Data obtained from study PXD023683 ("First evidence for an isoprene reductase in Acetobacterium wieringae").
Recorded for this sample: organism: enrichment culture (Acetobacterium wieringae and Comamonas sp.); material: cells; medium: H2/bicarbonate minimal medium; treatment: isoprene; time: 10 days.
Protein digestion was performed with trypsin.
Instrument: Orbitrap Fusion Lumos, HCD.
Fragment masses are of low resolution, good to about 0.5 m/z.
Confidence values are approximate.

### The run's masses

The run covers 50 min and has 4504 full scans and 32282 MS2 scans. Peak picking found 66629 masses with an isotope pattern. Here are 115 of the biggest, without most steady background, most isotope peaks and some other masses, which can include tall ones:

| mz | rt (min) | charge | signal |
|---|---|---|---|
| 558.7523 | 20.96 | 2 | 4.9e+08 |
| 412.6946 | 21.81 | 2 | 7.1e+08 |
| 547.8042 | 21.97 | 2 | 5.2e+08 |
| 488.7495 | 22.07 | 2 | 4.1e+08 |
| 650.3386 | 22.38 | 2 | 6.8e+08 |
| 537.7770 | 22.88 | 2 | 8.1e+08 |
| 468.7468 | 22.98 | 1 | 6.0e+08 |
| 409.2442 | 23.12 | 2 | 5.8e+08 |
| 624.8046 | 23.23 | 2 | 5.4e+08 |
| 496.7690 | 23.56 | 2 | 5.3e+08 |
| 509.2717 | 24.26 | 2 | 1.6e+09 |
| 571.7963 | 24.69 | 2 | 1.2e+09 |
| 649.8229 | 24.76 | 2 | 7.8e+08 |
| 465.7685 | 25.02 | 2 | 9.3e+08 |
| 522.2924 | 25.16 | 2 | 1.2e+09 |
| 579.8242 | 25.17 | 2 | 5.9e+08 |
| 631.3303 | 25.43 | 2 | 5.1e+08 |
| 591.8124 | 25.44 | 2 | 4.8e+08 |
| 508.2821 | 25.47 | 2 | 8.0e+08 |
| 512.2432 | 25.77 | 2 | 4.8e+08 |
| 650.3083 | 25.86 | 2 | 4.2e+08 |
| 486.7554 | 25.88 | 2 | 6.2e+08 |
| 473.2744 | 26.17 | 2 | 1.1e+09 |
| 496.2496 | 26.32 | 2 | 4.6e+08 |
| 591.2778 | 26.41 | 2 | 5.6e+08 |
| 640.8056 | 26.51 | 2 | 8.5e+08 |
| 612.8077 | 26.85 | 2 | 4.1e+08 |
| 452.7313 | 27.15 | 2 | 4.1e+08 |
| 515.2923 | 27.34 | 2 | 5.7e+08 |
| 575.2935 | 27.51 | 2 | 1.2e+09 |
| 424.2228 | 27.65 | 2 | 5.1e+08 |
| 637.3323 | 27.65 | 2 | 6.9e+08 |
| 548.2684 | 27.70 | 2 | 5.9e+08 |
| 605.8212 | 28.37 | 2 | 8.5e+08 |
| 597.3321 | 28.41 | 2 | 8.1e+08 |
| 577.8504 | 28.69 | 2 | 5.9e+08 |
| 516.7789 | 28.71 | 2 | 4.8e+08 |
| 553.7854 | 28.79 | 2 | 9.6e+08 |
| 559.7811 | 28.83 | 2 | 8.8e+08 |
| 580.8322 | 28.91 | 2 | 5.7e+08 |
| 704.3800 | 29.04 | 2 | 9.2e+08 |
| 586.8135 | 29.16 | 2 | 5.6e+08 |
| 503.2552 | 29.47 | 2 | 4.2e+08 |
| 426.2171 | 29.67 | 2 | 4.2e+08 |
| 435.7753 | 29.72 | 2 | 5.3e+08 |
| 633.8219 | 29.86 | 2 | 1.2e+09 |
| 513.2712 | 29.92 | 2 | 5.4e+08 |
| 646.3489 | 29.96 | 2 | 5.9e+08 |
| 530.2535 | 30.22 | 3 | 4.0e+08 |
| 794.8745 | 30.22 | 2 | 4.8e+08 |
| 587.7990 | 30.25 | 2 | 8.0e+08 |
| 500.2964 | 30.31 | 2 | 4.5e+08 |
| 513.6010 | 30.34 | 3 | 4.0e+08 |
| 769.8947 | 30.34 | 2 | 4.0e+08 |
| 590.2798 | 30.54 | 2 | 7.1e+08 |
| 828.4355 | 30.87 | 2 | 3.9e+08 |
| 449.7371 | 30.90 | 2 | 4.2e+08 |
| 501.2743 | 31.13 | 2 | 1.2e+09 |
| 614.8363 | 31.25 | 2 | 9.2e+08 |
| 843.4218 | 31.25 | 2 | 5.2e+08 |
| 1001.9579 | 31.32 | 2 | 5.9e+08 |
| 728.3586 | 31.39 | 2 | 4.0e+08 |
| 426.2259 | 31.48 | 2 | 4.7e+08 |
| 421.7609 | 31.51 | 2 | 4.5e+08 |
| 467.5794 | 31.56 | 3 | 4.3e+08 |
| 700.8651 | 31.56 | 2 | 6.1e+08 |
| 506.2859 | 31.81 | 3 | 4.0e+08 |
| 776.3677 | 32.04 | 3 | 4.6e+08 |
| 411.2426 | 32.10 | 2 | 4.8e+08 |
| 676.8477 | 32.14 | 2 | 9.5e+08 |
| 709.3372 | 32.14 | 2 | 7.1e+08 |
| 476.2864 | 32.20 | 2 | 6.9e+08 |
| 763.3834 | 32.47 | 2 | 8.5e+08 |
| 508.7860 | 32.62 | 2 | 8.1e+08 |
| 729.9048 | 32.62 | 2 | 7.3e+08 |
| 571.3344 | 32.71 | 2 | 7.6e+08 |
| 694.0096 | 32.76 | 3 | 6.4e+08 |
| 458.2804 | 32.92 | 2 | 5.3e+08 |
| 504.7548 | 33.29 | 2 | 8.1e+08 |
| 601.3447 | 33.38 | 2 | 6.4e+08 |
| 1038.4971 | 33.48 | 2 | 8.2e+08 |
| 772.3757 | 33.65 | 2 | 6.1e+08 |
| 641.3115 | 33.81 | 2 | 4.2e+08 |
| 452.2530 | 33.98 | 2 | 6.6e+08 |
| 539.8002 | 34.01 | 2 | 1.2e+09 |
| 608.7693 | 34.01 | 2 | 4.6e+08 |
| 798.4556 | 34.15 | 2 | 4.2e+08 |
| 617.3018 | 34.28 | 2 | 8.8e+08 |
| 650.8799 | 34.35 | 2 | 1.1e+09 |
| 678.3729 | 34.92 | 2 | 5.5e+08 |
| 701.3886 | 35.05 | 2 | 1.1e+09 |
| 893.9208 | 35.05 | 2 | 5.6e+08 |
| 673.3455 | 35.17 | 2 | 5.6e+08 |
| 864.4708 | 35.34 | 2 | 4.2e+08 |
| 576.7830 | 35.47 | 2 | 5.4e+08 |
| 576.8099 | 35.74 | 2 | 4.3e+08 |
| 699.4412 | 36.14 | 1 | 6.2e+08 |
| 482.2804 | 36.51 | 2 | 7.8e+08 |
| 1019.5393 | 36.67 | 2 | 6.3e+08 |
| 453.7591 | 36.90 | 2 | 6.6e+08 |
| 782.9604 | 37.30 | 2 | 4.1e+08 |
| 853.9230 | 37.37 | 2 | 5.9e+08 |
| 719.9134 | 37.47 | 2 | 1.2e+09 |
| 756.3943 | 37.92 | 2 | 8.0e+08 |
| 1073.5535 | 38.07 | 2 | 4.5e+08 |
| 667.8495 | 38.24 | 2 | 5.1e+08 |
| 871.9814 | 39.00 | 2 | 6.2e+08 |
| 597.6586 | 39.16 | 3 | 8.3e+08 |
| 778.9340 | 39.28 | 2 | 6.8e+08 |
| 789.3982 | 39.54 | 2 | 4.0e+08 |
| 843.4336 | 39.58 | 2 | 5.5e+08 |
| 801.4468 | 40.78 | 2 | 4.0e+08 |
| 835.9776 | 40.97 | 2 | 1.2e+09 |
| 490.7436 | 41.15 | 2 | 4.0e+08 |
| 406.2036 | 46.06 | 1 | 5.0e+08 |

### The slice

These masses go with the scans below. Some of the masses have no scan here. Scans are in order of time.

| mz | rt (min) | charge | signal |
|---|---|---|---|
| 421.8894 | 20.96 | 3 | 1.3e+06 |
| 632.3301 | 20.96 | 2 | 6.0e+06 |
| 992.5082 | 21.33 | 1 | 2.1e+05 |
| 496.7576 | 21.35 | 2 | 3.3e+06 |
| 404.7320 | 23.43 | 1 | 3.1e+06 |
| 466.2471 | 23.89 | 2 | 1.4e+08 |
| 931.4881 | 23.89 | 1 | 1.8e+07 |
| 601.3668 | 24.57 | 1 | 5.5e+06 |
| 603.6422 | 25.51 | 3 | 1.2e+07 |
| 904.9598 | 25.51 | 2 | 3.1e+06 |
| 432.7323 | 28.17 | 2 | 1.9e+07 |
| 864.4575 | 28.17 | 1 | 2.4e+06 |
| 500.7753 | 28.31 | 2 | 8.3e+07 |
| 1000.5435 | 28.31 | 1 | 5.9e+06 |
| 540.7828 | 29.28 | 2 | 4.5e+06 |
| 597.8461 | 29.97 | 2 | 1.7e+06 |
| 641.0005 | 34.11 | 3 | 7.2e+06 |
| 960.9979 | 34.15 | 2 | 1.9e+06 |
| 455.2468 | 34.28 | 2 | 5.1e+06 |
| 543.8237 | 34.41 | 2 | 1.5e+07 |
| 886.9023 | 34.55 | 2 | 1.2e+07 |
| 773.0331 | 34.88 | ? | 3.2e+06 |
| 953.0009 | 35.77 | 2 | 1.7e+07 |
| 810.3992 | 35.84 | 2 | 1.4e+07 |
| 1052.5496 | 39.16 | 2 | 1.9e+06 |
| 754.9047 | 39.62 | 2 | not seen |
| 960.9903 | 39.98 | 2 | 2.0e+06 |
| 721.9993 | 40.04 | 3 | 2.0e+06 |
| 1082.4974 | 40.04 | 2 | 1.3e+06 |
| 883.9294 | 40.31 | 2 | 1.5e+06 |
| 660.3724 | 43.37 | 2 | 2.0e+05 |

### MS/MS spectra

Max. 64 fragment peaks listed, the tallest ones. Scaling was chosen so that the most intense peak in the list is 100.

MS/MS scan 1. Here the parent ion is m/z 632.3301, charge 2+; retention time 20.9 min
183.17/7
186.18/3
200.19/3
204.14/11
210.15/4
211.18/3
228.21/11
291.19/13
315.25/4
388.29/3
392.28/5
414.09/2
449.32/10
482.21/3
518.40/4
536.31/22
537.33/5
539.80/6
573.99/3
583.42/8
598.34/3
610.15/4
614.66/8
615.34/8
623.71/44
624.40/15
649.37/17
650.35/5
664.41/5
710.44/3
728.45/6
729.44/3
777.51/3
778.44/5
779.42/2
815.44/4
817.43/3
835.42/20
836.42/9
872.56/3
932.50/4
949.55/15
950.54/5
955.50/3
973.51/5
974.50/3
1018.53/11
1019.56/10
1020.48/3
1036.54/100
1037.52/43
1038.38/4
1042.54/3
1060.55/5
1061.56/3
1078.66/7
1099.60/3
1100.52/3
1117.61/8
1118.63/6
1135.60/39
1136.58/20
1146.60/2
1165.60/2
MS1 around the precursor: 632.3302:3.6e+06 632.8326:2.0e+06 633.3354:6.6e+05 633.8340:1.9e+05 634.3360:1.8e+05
Rank 1: KVSNGELSGTSGK, high, 99%
Labelled peaks:
204.14,y2
291.19,y3
392.28,y4
449.32,y5
536.31,y6
649.37,y7
778.44,y8
835.42,y9
949.55,y10
1036.54,y11
1135.60,y12
228.21,b2
315.25,b3
615.34,b6
728.45,b7
815.44,b8
872.56,b9
973.51,b10
1060.55,b11
1117.61,b12
186.18,y2-H2O
817.43,y9-H2O
932.50,y10-NH3
1018.53,y11-H2O
210.15,b2-H2O
598.34,b6-NH3
710.44,b7-H2O
955.50,b10-H2O
1042.54,b11-H2O
1099.60,b12-H2O
1100.52,b12-NH3
200.19,a2
623.71,parent-H2O²⁺
537.33,y6 isotope
650.35,y7 isotope
729.44,b7 isotope
779.42,y8 isotope
836.42,y9 isotope
950.54,y10 isotope
974.50,b10 isotope
1037.52,y11 isotope
1061.56,b11 isotope
1136.58,y12 isotope

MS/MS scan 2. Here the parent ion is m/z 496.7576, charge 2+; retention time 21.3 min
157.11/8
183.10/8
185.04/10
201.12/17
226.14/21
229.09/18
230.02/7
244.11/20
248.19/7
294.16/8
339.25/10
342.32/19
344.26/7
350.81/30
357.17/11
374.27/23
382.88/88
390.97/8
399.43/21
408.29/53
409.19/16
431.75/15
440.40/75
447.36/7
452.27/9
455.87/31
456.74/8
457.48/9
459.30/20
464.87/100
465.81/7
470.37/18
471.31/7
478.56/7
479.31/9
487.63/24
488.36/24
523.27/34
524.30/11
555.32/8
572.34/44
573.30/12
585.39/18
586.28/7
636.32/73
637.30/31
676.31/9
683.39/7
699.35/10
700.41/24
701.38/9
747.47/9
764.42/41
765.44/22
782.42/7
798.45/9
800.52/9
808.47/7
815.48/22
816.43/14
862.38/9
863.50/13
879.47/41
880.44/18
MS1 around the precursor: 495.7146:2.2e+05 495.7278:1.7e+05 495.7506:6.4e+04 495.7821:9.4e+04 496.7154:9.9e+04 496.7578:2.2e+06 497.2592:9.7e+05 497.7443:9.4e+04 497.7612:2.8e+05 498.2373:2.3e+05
Rank 1: LDKLDNM[Oxidation]K, high, 99%
Labelled peaks:
294.16,y2
408.29,y3
523.27,y4
636.32,y5
764.42,y6
382.88,y6²⁺
879.47,y7
440.40,y7²⁺
229.09,b2
357.17,b3
470.37,b4
585.39,b5
699.35,b6
339.25,b3-H2O
452.27,b4-H2O
201.12,a2
409.19,y3 isotope
471.31,b4 isotope
524.30,y4 isotope
586.28,b5 isotope
637.30,y5 isotope
765.44,y6 isotope
880.44,y7 isotope

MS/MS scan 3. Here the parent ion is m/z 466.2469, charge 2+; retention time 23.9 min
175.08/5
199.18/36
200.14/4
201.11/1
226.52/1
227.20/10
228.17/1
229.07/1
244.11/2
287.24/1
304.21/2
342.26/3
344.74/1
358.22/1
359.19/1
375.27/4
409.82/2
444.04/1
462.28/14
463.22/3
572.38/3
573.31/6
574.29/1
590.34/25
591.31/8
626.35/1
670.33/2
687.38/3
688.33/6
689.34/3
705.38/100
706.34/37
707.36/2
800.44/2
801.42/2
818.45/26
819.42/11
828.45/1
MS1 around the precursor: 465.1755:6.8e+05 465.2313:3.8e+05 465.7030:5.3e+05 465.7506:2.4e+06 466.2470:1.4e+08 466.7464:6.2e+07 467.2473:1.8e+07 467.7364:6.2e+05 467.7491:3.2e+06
Rank 1: LLDQSAER, high, 99%
Labelled peaks:
175.08,y1
304.21,y2
375.27,y3
462.28,y4
590.34,y5
705.38,y6
818.45,y7
227.20,b2
342.26,b3
572.38,y5-H2O
573.31,y5-NH3
687.38,y6-H2O
688.33,y6-NH3
801.42,y7-NH3
199.18,a2
463.22,y4 isotope
574.29,y5-NH3 isotope
591.31,y5 isotope
689.34,y6-NH3 isotope
706.34,y6 isotope
819.42,y7 isotope

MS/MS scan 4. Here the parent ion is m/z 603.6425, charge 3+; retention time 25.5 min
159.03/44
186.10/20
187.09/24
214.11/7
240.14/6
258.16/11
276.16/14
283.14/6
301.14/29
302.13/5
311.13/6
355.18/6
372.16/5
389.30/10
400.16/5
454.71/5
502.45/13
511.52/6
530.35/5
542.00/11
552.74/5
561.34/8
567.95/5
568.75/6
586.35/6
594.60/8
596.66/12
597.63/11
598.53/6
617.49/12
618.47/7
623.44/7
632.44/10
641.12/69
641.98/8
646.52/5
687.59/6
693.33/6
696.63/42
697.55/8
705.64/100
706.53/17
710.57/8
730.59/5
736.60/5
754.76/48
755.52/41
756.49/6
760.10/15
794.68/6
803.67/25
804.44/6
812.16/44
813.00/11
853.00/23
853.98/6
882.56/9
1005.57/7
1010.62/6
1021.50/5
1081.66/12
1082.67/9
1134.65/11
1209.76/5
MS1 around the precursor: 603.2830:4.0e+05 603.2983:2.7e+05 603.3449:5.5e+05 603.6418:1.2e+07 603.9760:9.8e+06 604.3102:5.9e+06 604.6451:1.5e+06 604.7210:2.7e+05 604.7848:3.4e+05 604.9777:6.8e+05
Rank 1: DANVEAQAQKHDIIEK, high, 99%
Labelled peaks:
276.16,y2
389.30,y3
502.45,y4
617.49,y5
882.56,y7
1010.62,y8
1081.66,y9
1209.76,y10
641.12,y11²⁺
705.64,y12²⁺
754.76,y13²⁺
812.16,y14²⁺
187.09,b2
301.14,b3
258.16,y2-H2O
696.63,y12-H2O²⁺
283.14,b3-H2O
159.03,a2
596.66,b11²⁺ or y10-H2O²⁺
1082.67,y9 isotope

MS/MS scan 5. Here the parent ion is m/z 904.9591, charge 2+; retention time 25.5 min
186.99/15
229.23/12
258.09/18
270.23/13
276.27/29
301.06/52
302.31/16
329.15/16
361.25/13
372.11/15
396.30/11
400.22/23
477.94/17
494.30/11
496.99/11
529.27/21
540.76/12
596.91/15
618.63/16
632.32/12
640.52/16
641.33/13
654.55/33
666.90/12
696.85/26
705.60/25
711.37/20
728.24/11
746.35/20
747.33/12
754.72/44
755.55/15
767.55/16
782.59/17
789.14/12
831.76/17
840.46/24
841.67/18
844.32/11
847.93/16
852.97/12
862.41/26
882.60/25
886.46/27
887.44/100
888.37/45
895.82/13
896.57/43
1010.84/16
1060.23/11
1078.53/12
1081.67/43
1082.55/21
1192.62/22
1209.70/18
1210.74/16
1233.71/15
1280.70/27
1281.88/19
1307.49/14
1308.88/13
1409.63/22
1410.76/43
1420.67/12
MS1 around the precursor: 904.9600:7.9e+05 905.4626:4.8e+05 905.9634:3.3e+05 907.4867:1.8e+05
The same neutral mass as scan 4, at another charge and at about the same time. Recurring here: scan 4's b2, b3, y2, y7, y9, y10, y12²⁺ and y13²⁺.
Rank 1: DANVEAQAQKHDIIEK, high, 99%
Labelled peaks:
276.27,y2
882.60,y7
1081.67,y9
1209.70,y10
1280.70,y11
1409.63,y12
705.60,y12²⁺
754.72,y13²⁺
186.99,b2
301.06,b3
400.22,b4
529.27,b5
728.24,b7
1192.62,b11
1307.49,b12
654.55,b12²⁺
1420.67,b13
767.55,b14²⁺
711.37,b7-NH3
1082.55,y9 isotope
1210.74,y10 isotope
1281.88,y11 isotope

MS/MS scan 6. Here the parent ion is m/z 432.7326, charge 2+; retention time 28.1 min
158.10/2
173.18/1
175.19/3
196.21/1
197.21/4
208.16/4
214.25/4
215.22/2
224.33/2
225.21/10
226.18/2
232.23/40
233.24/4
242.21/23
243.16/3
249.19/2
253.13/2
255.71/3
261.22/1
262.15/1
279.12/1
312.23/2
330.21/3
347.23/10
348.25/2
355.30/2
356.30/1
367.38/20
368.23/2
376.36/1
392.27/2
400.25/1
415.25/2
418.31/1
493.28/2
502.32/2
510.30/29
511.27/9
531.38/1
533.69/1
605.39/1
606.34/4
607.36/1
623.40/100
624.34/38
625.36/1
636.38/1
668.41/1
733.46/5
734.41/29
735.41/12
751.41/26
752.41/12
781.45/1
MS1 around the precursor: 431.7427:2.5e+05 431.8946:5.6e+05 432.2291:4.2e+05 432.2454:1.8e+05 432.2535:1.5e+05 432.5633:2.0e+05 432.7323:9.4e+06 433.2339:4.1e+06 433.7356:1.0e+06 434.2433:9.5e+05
Rank 1: IQLYDGR, high, 99%
Labelled peaks:
175.19,y1
232.23,y2
347.23,y3
510.30,y4
255.71,y4²⁺
623.40,y5
751.41,y6
242.21,b2
330.21,y3-NH3
493.28,y4-NH3
606.34,y5-NH3
733.46,y6-H2O
734.41,y6-NH3
367.38,y6-H2O²⁺
225.21,b2-NH3
511.27,y4 isotope
607.36,y5-NH3 isotope
624.34,y5 isotope
735.41,y6-NH3 isotope
752.41,y6 isotope

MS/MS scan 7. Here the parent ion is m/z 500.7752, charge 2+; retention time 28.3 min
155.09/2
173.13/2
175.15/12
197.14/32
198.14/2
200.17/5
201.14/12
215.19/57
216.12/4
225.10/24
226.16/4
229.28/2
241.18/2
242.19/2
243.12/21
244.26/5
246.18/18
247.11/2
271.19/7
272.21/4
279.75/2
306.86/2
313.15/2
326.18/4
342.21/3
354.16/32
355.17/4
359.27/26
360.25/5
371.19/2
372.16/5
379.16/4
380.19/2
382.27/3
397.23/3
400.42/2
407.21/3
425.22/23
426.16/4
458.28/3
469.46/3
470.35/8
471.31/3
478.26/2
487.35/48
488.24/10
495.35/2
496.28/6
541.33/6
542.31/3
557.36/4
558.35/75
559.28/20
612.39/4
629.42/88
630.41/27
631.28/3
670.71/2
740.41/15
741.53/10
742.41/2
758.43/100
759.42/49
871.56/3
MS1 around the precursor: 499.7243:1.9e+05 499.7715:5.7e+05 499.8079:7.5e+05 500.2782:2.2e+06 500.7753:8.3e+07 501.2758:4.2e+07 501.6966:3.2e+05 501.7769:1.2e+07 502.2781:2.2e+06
Rank 1: ELEAAQLAR, high, 99%
Labelled peaks:
175.15,y1
246.18,y2
359.27,y3
487.35,y4
558.35,y5
629.42,y6
758.43,y7
871.56,y8
243.12,b2
372.16,b3
342.21,y3-NH3
470.35,y4-NH3
541.33,y5-NH3
612.39,y6-NH3
740.41,y7-H2O
225.10,b2-H2O
354.16,b3-H2O
425.22,b4-H2O
496.28,b5-H2O
215.19,a2
355.17,b3-H2O isotope
360.25,y3 isotope
426.16,b4-H2O isotope
471.31,y4-NH3 isotope
488.24,y4 isotope
542.31,y5-NH3 isotope
559.28,y5 isotope
630.41,y6 isotope
759.42,y7 isotope

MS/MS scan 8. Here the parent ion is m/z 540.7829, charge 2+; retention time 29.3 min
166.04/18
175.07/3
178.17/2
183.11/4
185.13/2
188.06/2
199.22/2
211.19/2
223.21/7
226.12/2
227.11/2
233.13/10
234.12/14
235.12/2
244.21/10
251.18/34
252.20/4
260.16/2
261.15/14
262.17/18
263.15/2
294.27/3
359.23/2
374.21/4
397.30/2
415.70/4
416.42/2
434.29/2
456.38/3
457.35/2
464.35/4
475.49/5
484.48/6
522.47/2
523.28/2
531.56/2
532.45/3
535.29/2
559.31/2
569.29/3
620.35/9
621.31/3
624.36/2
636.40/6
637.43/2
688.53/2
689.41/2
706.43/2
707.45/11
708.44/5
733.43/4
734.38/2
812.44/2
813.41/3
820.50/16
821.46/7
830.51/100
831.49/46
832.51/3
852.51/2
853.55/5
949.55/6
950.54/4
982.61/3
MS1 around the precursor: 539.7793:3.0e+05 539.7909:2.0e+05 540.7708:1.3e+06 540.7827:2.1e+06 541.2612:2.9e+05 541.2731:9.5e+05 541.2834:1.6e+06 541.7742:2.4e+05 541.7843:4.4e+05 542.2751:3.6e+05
Rank 1: IHPIWGDSR, high, 98%
Labelled peaks:
175.07,y1
262.17,y2
434.29,y4
620.35,y5
733.43,y6
830.51,y7
251.18,b2
244.21,y2-H2O
812.44,y7-H2O
813.41,y7-NH3
949.55,y8-H2O
233.13,b2-H2O
223.21,a2
621.31,y5 isotope
734.38,y6 isotope
831.49,y7 isotope

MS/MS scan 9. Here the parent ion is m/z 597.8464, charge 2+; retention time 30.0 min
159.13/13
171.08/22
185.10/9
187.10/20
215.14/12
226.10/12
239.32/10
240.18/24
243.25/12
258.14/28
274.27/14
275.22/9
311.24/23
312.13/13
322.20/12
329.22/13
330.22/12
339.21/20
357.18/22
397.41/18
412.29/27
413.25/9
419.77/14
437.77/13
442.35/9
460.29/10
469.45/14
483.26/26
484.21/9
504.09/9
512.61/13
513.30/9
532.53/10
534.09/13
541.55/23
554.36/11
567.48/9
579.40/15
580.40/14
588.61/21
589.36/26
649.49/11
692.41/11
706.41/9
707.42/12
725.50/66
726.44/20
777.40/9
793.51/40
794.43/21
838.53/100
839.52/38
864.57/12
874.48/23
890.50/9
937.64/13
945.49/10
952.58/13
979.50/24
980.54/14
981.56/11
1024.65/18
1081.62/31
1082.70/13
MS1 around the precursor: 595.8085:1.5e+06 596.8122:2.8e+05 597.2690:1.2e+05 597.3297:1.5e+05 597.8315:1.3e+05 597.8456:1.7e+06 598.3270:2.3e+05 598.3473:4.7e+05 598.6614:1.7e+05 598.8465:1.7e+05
Rank 1: LGSVLEIAHQK, high, 99%
Labelled peaks:
275.22,y2
412.29,y3
483.26,y4
725.50,y6
838.53,y7
419.77,y7²⁺
937.64,y8
469.45,y8²⁺
1024.65,y9
1081.62,y10
541.55,y10²⁺
171.08,b2
258.14,b3
357.18,b4
707.42,y6-H2O
240.18,b3-H2O
339.21,b4-H2O
329.22,a4
442.35,a5
413.25,y3 isotope
484.21,y4 isotope
726.44,y6 isotope
839.52,y7 isotope
1082.70,y10 isotope

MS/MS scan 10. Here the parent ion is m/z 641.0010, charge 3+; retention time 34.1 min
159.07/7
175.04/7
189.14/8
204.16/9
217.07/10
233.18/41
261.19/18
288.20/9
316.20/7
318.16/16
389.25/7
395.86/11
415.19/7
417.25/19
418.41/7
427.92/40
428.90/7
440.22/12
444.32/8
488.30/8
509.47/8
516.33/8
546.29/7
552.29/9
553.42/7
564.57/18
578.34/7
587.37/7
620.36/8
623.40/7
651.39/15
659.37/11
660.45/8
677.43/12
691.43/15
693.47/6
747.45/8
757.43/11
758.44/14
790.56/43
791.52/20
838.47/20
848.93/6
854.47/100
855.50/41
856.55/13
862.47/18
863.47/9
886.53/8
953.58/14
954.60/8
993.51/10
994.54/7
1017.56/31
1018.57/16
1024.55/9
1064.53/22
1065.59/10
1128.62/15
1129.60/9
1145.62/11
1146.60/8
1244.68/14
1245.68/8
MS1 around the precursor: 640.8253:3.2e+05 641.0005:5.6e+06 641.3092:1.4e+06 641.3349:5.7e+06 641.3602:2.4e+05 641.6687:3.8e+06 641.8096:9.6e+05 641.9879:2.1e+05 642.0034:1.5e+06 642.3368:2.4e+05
Rank 1: IFTTDVVQYPGM[Oxidation]IHVGK, high, 99%
Labelled peaks:
204.16,y2
440.22,y4
757.43,y7
854.47,y8
427.92,y8²⁺
1017.56,y9
509.47,y9²⁺
1145.62,y10
1244.68,y11
261.19,b2
578.34,b5
677.43,b6
1128.62,y10-NH3
659.37,b6-H2O
758.44,b7-H2O
886.53,b8-H2O
233.18,a2
855.50,y8 isotope
1018.57,y9 isotope
1129.60,y10-NH3 isotope
1146.60,y10 isotope
1245.68,y11 isotope

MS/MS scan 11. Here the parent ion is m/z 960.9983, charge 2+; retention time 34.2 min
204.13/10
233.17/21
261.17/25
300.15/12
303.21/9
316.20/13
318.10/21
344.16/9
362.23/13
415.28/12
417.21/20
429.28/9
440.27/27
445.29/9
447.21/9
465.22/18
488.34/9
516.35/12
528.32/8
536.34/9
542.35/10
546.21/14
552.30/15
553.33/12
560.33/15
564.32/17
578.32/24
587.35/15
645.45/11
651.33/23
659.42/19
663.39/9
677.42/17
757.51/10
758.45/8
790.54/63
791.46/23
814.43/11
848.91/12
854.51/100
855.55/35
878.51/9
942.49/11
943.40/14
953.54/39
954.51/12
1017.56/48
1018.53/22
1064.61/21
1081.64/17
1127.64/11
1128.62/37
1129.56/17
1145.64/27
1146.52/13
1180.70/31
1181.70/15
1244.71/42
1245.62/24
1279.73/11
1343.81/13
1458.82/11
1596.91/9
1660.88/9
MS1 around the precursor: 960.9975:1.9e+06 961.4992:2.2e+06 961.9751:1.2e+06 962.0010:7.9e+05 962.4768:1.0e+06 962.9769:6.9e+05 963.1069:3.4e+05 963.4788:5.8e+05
The same neutral mass as scan 10, at another charge and at about the same time. Recurring here: that scan's b6, y2, y4, y7, y8, y9, y10 and y11.
Rank 1: IFTTDVVQYPGM[Oxidation]IHVGK, high, 99%
Labelled peaks:
204.13,y2
303.21,y3
440.27,y4
757.51,y7
854.51,y8
1017.56,y9
1145.64,y10
1244.71,y11
1343.81,y12
1458.82,y13
1660.88,y15
261.17,b2
362.23,b3
578.32,b5
677.42,b6
536.34,y5-NH3
1127.64,y10-H2O
1128.62,y10-NH3
344.16,b3-H2O
445.29,b4-H2O
560.33,b5-H2O
659.42,b6-H2O
233.17,a2
855.55,y8 isotope
1018.53,y9 isotope
1129.56,y10-NH3 isotope
1146.52,y10 isotope
1245.62,y11 isotope

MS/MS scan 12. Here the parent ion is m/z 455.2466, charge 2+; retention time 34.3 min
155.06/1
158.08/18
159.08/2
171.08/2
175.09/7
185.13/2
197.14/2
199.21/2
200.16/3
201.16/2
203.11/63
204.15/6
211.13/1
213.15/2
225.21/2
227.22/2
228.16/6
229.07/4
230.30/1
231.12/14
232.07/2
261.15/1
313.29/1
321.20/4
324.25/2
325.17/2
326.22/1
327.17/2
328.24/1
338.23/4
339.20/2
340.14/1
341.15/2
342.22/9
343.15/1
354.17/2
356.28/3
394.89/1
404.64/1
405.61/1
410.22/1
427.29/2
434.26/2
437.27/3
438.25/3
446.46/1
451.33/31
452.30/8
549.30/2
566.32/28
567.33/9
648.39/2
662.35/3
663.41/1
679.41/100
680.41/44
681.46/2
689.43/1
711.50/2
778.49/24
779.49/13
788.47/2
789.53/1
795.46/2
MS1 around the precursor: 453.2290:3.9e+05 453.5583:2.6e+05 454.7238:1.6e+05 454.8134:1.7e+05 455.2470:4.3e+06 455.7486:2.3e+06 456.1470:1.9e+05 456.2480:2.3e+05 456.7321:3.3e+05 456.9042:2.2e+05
Rank 1: MVLDLYR, high, 99%
Labelled peaks:
175.09,y1
338.23,y2
451.33,y3
566.32,y4
679.41,y5
778.49,y6
231.12,b2
158.08,y1-NH3
321.20,y2-NH3
434.26,y3-NH3
662.35,y5-NH3
203.11,a2
452.30,y3 isotope
567.33,y4 isotope
663.41,y5-NH3 isotope
680.41,y5 isotope
779.49,y6 isotope

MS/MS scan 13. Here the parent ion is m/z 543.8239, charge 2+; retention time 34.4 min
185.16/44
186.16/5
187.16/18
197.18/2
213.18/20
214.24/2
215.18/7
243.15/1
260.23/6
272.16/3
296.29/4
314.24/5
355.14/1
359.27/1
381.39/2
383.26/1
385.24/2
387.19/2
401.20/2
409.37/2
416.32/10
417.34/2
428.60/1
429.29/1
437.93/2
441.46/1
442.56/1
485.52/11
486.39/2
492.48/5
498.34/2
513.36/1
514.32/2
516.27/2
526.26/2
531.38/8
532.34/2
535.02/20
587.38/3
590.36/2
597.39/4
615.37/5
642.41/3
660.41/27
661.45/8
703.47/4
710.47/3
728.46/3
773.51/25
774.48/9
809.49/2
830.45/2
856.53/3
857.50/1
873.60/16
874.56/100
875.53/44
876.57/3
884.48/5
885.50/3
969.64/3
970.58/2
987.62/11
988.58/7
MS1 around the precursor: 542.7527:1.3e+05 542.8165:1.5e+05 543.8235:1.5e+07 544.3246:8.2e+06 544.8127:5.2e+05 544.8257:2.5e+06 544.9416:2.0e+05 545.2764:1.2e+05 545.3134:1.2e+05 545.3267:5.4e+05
Rank 1: VLTLEDGVLK, high, 99%
Labelled peaks:
260.23,y2
359.27,y3
416.32,y4
531.38,y5
660.41,y6
773.51,y7
874.56,y8
437.93,y8²⁺
987.62,y9
213.18,b2
314.24,b3
728.46,b7
514.32,y5-NH3
642.41,y6-H2O
856.53,y8-H2O
969.64,y9-H2O
485.52,y9-H2O²⁺
296.29,b3-H2O
710.47,b7-H2O
809.49,b8-H2O
185.16,a2
535.02,parent-H2O²⁺
417.34,y4 isotope
532.34,y5 isotope
661.45,y6 isotope
774.48,y7 isotope
875.53,y8 isotope
988.58,y9 isotope

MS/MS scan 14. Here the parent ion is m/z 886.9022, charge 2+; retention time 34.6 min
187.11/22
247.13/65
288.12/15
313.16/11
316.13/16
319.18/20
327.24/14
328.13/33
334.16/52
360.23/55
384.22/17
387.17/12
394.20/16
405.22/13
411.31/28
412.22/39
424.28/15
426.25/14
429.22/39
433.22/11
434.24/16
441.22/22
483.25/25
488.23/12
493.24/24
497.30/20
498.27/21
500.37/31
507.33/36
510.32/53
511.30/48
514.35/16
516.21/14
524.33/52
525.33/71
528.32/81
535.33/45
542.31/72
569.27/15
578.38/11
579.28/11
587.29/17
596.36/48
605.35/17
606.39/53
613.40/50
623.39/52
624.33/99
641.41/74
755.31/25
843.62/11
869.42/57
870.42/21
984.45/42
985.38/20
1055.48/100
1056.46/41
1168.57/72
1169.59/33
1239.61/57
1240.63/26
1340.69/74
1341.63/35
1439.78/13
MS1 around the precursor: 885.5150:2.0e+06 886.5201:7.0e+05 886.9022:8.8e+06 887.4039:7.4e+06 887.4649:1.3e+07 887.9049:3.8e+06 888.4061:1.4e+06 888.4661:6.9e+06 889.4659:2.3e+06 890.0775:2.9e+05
Rank 1: EGFVTALADNGYTDGDK, high, 99%
Labelled peaks:
319.18,y3
434.24,y4
535.33,y5
755.31,y7
869.42,y8
984.45,y9
1055.48,y10
528.32,y10²⁺
1168.57,y11
1239.61,y12
1340.69,y13
1439.78,y14
187.11,b2
334.16,b3
433.22,b4
605.35,b6
426.25,y8-H2O²⁺
316.13,b3-H2O
516.21,b5-H2O
587.29,b6-H2O
405.22,a4
870.42,y8 isotope
985.38,y9 isotope
1056.46,y10 isotope
1169.59,y11 isotope
1240.63,y12 isotope
1341.63,y13 isotope

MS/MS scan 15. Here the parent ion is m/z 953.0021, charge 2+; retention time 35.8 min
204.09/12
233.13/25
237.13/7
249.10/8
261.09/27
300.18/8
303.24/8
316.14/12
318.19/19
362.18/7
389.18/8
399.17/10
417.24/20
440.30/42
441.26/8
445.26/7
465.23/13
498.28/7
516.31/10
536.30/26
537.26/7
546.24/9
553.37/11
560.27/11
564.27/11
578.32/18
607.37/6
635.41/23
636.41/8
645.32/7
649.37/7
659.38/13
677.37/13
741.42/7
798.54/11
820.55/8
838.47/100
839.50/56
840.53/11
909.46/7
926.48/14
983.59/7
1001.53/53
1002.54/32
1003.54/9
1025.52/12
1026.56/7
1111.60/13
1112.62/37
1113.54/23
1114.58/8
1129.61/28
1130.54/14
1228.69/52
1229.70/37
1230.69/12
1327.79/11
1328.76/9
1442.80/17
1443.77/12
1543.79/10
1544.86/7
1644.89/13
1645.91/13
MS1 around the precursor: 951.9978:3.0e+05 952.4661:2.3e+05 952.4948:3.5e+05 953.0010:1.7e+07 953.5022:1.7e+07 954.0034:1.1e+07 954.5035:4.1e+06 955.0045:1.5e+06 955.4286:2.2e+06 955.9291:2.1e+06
Against scan 10, this peptide measures about 15.99 Da lighter. Recurring here: scan 10's b2, b5, b6, y2 and y4. Shifted by that mass: scan 10's y7 to 741.42, y8 to 838.47, y9 to 1001.53, y10 to 1129.61, y11 to 1228.69.
Rank 1: IFTTDVVQYPGMIHVGK, high, 99%
Labelled peaks:
204.09,y2
303.24,y3
440.30,y4
553.37,y5
741.42,y7
838.47,y8
1001.53,y9
1129.61,y10
1228.69,y11
1327.79,y12
1442.80,y13
1543.79,y14
1644.89,y15
261.09,b2
362.18,b3
578.32,b5
677.37,b6
536.30,y5-NH3
820.55,y8-H2O
983.59,y9-H2O
1111.60,y10-H2O
1112.62,y10-NH3
445.26,b4-H2O
560.27,b5-H2O
659.38,b6-H2O
233.13,a2
649.37,a6
441.26,y4 isotope
537.26,y5-NH3 isotope
839.50,y8 isotope
1002.54,y9 isotope
1113.54,y10-NH3 isotope
1130.54,y10 isotope
1229.70,y11 isotope
1328.76,y12 isotope
1443.77,y13 isotope
1544.86,y14 isotope
1645.91,y15 isotope

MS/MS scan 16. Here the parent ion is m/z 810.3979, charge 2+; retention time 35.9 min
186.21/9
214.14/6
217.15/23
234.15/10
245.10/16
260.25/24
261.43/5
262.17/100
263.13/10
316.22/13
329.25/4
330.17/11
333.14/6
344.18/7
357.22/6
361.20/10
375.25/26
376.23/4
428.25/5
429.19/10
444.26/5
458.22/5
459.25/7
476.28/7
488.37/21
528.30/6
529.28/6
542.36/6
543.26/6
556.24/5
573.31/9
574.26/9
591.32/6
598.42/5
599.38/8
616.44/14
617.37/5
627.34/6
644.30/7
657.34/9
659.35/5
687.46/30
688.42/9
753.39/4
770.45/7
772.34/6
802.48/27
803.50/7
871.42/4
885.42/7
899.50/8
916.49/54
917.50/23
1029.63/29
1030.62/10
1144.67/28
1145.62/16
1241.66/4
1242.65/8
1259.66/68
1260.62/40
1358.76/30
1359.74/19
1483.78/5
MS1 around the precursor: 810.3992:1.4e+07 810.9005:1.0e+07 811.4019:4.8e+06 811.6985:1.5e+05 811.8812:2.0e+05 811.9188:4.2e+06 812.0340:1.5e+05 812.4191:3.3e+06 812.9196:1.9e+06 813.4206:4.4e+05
Rank 1: FNVDDLNDAQIDLK, high, 99%
Labelled peaks:
260.25,y2
375.25,y3
488.37,y4
616.44,y5
687.46,y6
802.48,y7
916.49,y8
1029.63,y9
1144.67,y10
1259.66,y11
1358.76,y12
262.17,b2
361.20,b3
476.28,b4
591.32,b5
357.22,y3-H2O
598.42,y5-H2O
599.38,y5-NH3
899.50,y8-NH3
1241.66,y11-H2O
1242.65,y11-NH3
245.10,b2-NH3
344.18,b3-NH3
458.22,b4-H2O
459.25,b4-NH3
573.31,b5-H2O
234.15,a2
333.14,a3
376.23,y3 isotope
617.37,y5 isotope
688.42,y6 isotope
803.50,y7 isotope
917.50,y8 isotope
1030.62,y9 isotope
1145.62,y10 isotope
1260.62,y11 isotope
1359.74,y12 isotope

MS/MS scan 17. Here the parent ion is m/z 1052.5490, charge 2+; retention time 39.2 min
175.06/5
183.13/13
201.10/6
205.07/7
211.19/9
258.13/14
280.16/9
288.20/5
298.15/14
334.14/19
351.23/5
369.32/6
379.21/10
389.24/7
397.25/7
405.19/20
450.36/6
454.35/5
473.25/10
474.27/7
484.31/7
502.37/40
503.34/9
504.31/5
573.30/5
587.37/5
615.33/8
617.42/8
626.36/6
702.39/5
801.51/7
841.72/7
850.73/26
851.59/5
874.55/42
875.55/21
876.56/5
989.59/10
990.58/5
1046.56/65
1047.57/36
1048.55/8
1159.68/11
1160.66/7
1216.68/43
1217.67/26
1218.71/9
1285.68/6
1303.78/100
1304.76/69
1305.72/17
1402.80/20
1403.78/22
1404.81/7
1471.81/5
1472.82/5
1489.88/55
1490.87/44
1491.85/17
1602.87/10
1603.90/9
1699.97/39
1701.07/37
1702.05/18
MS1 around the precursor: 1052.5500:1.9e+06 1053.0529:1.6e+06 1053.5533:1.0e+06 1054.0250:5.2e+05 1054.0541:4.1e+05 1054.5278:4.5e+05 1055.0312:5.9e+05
Rank 1: FGEAPISVSGIGDGTVDLTIR, high, 99%
Labelled peaks:
175.06,y1
288.20,y2
389.24,y3
502.37,y4
617.42,y5
874.55,y8
989.59,y9
1046.56,y10
1159.68,y11
1216.68,y12
1303.78,y13
1402.80,y14
1489.88,y15
1602.87,y16
1699.97,y17
850.73,y17²⁺
205.07,b2
334.14,b3
405.19,b4
615.33,b6
702.39,b7
801.51,b8
1285.68,y13-H2O
1471.81,y15-H2O
587.37,a6
503.34,y4 isotope
875.55,y8 isotope
990.58,y9 isotope
1047.57,y10 isotope
1160.66,y11 isotope
1217.67,y12 isotope
1304.76,y13 isotope
1490.87,y15 isotope
1603.90,y16 isotope
1701.07,y17 isotope

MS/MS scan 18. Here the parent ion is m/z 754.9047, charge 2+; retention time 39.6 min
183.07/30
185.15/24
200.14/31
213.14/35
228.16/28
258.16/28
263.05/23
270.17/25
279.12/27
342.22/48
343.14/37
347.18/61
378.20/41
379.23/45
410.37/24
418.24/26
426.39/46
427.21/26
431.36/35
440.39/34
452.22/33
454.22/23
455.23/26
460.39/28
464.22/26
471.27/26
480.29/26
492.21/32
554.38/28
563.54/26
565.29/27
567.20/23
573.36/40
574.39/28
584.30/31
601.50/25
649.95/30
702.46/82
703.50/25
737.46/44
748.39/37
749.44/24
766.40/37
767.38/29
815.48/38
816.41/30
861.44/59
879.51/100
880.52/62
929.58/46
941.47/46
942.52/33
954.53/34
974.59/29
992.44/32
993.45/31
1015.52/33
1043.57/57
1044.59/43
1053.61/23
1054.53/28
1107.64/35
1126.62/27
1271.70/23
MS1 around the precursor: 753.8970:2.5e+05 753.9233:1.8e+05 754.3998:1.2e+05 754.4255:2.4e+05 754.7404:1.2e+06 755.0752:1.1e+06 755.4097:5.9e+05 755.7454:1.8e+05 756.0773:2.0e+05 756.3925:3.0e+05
Rank 1: no confident match

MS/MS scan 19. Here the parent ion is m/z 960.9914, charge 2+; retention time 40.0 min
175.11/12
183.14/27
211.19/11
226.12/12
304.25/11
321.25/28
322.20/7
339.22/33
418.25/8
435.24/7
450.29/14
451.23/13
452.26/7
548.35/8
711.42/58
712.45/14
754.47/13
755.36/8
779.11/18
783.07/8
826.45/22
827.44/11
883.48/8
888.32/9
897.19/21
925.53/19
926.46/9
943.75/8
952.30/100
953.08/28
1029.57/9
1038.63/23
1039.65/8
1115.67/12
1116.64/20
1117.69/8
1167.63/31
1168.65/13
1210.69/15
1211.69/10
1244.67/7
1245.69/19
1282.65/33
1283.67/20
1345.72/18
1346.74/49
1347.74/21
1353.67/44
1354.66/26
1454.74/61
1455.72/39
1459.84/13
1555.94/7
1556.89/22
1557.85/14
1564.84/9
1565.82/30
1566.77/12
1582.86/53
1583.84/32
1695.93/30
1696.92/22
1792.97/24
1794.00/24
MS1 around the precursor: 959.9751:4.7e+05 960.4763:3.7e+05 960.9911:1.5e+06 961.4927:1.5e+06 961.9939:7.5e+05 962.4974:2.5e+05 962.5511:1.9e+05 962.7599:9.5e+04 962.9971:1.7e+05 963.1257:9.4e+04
Rank 1: KPIQTADEIVDYLMER, high, 99%
Labelled peaks:
175.11,y1
304.25,y2
435.24,y3
548.35,y4
711.42,y5
826.45,y6
925.53,y7
1038.63,y8
1167.63,y9
1282.65,y10
1353.67,y11
1454.74,y12
1582.86,y13
1695.93,y14
1792.97,y15
897.19,y15²⁺
226.12,b2
339.22,b3
754.47,b7
883.48,b8
1210.69,b11
418.25,y3-NH3
1564.84,y13-H2O
1565.82,y13-NH3
783.07,y13-H2O²⁺
321.25,b3-H2O
450.29,b4-NH3
1345.72,a12
952.30,parent-H2O²⁺
712.45,y5 isotope
755.36,b7 isotope
827.44,y6 isotope
926.46,y7 isotope
1039.65,y8 isotope
1168.65,y9 isotope
1211.69,b11 isotope
1283.67,y10 isotope
1354.66,y11 isotope
1455.72,y12 isotope
1566.77,y13-NH3 isotope
1583.84,y13 isotope
1696.92,y14 isotope
1794.00,y15 isotope

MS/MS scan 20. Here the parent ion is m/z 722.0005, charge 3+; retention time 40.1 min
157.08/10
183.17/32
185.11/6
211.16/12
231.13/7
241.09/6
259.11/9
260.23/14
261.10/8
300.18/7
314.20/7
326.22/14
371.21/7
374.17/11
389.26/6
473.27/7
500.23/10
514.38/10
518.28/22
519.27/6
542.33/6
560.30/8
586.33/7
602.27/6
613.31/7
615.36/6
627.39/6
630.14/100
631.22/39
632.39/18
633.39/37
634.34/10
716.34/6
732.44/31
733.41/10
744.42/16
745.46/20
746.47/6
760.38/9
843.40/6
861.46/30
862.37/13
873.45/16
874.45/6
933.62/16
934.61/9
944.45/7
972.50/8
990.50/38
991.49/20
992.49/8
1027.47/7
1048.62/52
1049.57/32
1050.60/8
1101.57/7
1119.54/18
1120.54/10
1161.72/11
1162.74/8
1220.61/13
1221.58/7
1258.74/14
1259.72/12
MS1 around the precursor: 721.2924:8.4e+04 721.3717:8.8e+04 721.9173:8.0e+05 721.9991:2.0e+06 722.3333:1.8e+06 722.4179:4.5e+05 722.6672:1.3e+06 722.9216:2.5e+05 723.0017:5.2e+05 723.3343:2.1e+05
Rank 1: IGEMEALEATEEEVDEEIK, high, 99%
Labelled peaks:
260.23,y2
389.26,y3
518.28,y4
633.39,y5
732.44,y6
861.46,y7
990.50,y8
1119.54,y9
1220.61,y10
300.18,b3
744.42,b7
873.45,b8
944.45,b9
371.21,y3-H2O
500.23,y4-H2O
615.36,y5-H2O
843.40,y7-H2O
972.50,y8-H2O
1101.57,y9-H2O
542.33,b5-H2O
613.31,b6-H2O
1027.47,b10-H2O
514.38,b10-H2O²⁺
519.27,y4 isotope
634.34,y5 isotope
733.41,y6 isotope
862.37,y7 isotope
874.45,b8 isotope
991.49,y8 isotope
1120.54,y9 isotope
1221.58,y10 isotope

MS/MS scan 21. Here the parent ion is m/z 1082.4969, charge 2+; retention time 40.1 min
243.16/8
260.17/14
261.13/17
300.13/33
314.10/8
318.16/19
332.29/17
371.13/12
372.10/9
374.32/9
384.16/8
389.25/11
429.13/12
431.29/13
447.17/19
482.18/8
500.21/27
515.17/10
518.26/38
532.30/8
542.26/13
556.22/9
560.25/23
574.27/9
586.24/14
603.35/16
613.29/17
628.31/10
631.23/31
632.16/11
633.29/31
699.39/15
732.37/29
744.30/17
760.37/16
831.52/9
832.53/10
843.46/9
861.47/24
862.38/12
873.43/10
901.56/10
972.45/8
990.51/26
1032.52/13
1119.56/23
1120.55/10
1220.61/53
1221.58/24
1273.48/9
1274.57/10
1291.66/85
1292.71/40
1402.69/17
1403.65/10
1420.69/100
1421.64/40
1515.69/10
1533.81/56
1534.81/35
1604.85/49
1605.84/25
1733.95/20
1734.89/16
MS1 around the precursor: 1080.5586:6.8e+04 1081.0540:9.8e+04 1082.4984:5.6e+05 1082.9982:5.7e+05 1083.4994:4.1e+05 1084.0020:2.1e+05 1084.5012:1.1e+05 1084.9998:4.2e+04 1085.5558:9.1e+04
Same neutral mass as scan 20, in a different charge state and at about the same time. Recurring here: scan 20's y3, y4, y5, y6, y7, y8, y9 and y10.
Rank 1: IGEMEALEATEEEVDEEIK, high, 99%
Labelled peaks:
260.17,y2
389.25,y3
518.26,y4
633.29,y5
732.37,y6
861.47,y7
990.51,y8
1119.56,y9
1220.61,y10
1291.66,y11
1420.69,y12
1533.81,y13
1604.85,y14
1733.95,y15
300.13,b3
431.29,b4
560.25,b5
631.23,b6
744.30,b7
873.43,b8
243.16,y2-NH3
843.46,y7-H2O
972.45,y8-H2O
1274.57,y11-NH3
1402.69,y12-H2O
542.26,b5-H2O
613.29,b6-H2O
532.30,a5
603.35,a6
632.16,b6 isotope
862.38,y7 isotope
1120.55,y9 isotope
1221.58,y10 isotope
1292.71,y11 isotope
1421.64,y12 isotope
1534.81,y13 isotope
1605.84,y14 isotope
1734.89,y15 isotope

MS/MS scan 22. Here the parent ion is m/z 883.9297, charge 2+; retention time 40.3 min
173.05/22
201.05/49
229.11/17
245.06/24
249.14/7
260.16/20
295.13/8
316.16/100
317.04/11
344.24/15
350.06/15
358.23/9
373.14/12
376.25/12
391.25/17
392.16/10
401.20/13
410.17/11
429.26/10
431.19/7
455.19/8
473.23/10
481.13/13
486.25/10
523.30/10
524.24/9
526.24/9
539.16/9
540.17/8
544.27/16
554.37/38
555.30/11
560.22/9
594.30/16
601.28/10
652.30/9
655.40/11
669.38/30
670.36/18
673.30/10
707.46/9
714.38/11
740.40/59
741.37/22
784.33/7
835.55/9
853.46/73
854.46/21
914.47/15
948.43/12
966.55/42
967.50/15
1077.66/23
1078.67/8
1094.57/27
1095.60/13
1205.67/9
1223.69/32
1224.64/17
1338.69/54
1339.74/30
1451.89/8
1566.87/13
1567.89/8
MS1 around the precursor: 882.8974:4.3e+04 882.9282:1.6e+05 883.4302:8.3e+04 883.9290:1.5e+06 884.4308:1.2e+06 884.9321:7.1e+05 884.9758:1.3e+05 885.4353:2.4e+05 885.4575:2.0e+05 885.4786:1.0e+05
Rank 1: AEDLDEQLLADYMIK, high, 99%
Labelled peaks:
260.16,y2
391.25,y3
554.37,y4
669.38,y5
740.40,y6
853.46,y7
966.55,y8
1094.57,y9
1223.69,y10
1338.69,y11
1451.89,y12
1566.87,y13
201.05,b2
316.16,b3
429.26,b4
544.27,b5
673.30,b6
914.47,b8
652.30,y5-NH3
835.55,y7-H2O
1077.66,y9-NH3
1205.67,y10-H2O
526.24,b5-H2O
655.40,b6-H2O
784.33,b7-NH3
173.05,a2
401.20,a4
555.30,y4 isotope
741.37,y6 isotope
854.46,y7 isotope
967.50,y8 isotope
1078.67,y9-NH3 isotope
1095.60,y9 isotope
1224.64,y10 isotope
1339.74,y11 isotope
1567.89,y13 isotope

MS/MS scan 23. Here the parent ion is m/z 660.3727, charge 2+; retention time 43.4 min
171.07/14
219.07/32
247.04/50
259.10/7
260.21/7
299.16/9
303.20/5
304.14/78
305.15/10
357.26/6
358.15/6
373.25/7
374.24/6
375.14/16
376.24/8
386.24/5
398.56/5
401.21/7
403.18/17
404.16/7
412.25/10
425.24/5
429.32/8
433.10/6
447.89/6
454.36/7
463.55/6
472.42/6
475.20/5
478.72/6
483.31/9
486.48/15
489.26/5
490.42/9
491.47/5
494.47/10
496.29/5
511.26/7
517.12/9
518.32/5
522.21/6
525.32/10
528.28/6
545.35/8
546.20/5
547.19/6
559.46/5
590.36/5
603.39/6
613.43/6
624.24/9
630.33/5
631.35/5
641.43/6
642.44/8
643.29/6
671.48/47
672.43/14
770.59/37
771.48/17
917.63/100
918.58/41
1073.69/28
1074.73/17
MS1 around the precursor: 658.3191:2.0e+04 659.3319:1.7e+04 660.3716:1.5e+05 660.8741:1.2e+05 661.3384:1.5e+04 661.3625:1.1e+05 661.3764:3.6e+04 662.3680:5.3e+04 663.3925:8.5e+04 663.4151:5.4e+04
Rank 1: DMGVFVGQLLLK, high, 99%
Labelled peaks:
260.21,y2
373.25,y3
486.48,y4
671.48,y6
770.59,y7
917.63,y8
1073.69,y10
247.04,b2
304.14,b3
403.18,b4
631.35,b6-H2O
219.07,a2
375.14,a4
522.21,a5
672.43,y6 isotope
771.48,y7 isotope
918.58,y8 isotope
1074.73,y10 isotope

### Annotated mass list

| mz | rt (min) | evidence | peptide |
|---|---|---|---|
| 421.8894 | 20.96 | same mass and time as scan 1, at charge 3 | KVSNGELSGTSGK |
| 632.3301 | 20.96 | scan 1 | KVSNGELSGTSGK |
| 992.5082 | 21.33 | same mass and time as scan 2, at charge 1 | LDKLDNM[Oxidation]K |
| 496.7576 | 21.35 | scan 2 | LDKLDNM[Oxidation]K |
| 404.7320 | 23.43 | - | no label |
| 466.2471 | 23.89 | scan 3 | LLDQSAER |
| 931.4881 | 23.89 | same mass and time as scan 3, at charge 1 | LLDQSAER |
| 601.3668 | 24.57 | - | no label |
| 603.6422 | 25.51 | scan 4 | DANVEAQAQKHDIIEK |
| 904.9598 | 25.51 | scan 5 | DANVEAQAQKHDIIEK |
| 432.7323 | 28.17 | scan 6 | IQLYDGR |
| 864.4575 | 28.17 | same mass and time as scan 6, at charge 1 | IQLYDGR |
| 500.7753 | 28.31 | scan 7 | ELEAAQLAR |
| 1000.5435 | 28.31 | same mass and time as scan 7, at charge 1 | ELEAAQLAR |
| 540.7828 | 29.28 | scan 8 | IHPIWGDSR |
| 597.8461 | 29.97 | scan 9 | LGSVLEIAHQK |
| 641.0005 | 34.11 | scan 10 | IFTTDVVQYPGM[Oxidation]IHVGK |
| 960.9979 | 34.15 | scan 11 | IFTTDVVQYPGM[Oxidation]IHVGK |
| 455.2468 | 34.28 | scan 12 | MVLDLYR |
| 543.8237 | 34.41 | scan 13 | VLTLEDGVLK |
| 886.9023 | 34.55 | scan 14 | EGFVTALADNGYTDGDK |
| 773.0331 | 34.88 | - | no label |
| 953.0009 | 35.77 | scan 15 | IFTTDVVQYPGMIHVGK |
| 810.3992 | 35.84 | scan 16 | FNVDDLNDAQIDLK |
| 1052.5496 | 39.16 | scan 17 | FGEAPISVSGIGDGTVDLTIR |
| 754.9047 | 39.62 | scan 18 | no label |
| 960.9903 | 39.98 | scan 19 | KPIQTADEIVDYLMER |
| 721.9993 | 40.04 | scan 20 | IGEMEALEATEEEVDEEIK |
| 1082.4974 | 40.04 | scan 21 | IGEMEALEATEEEVDEEIK |
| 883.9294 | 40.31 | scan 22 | AEDLDEQLLADYMIK |
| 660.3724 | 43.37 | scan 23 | DMGVFVGQLLLK |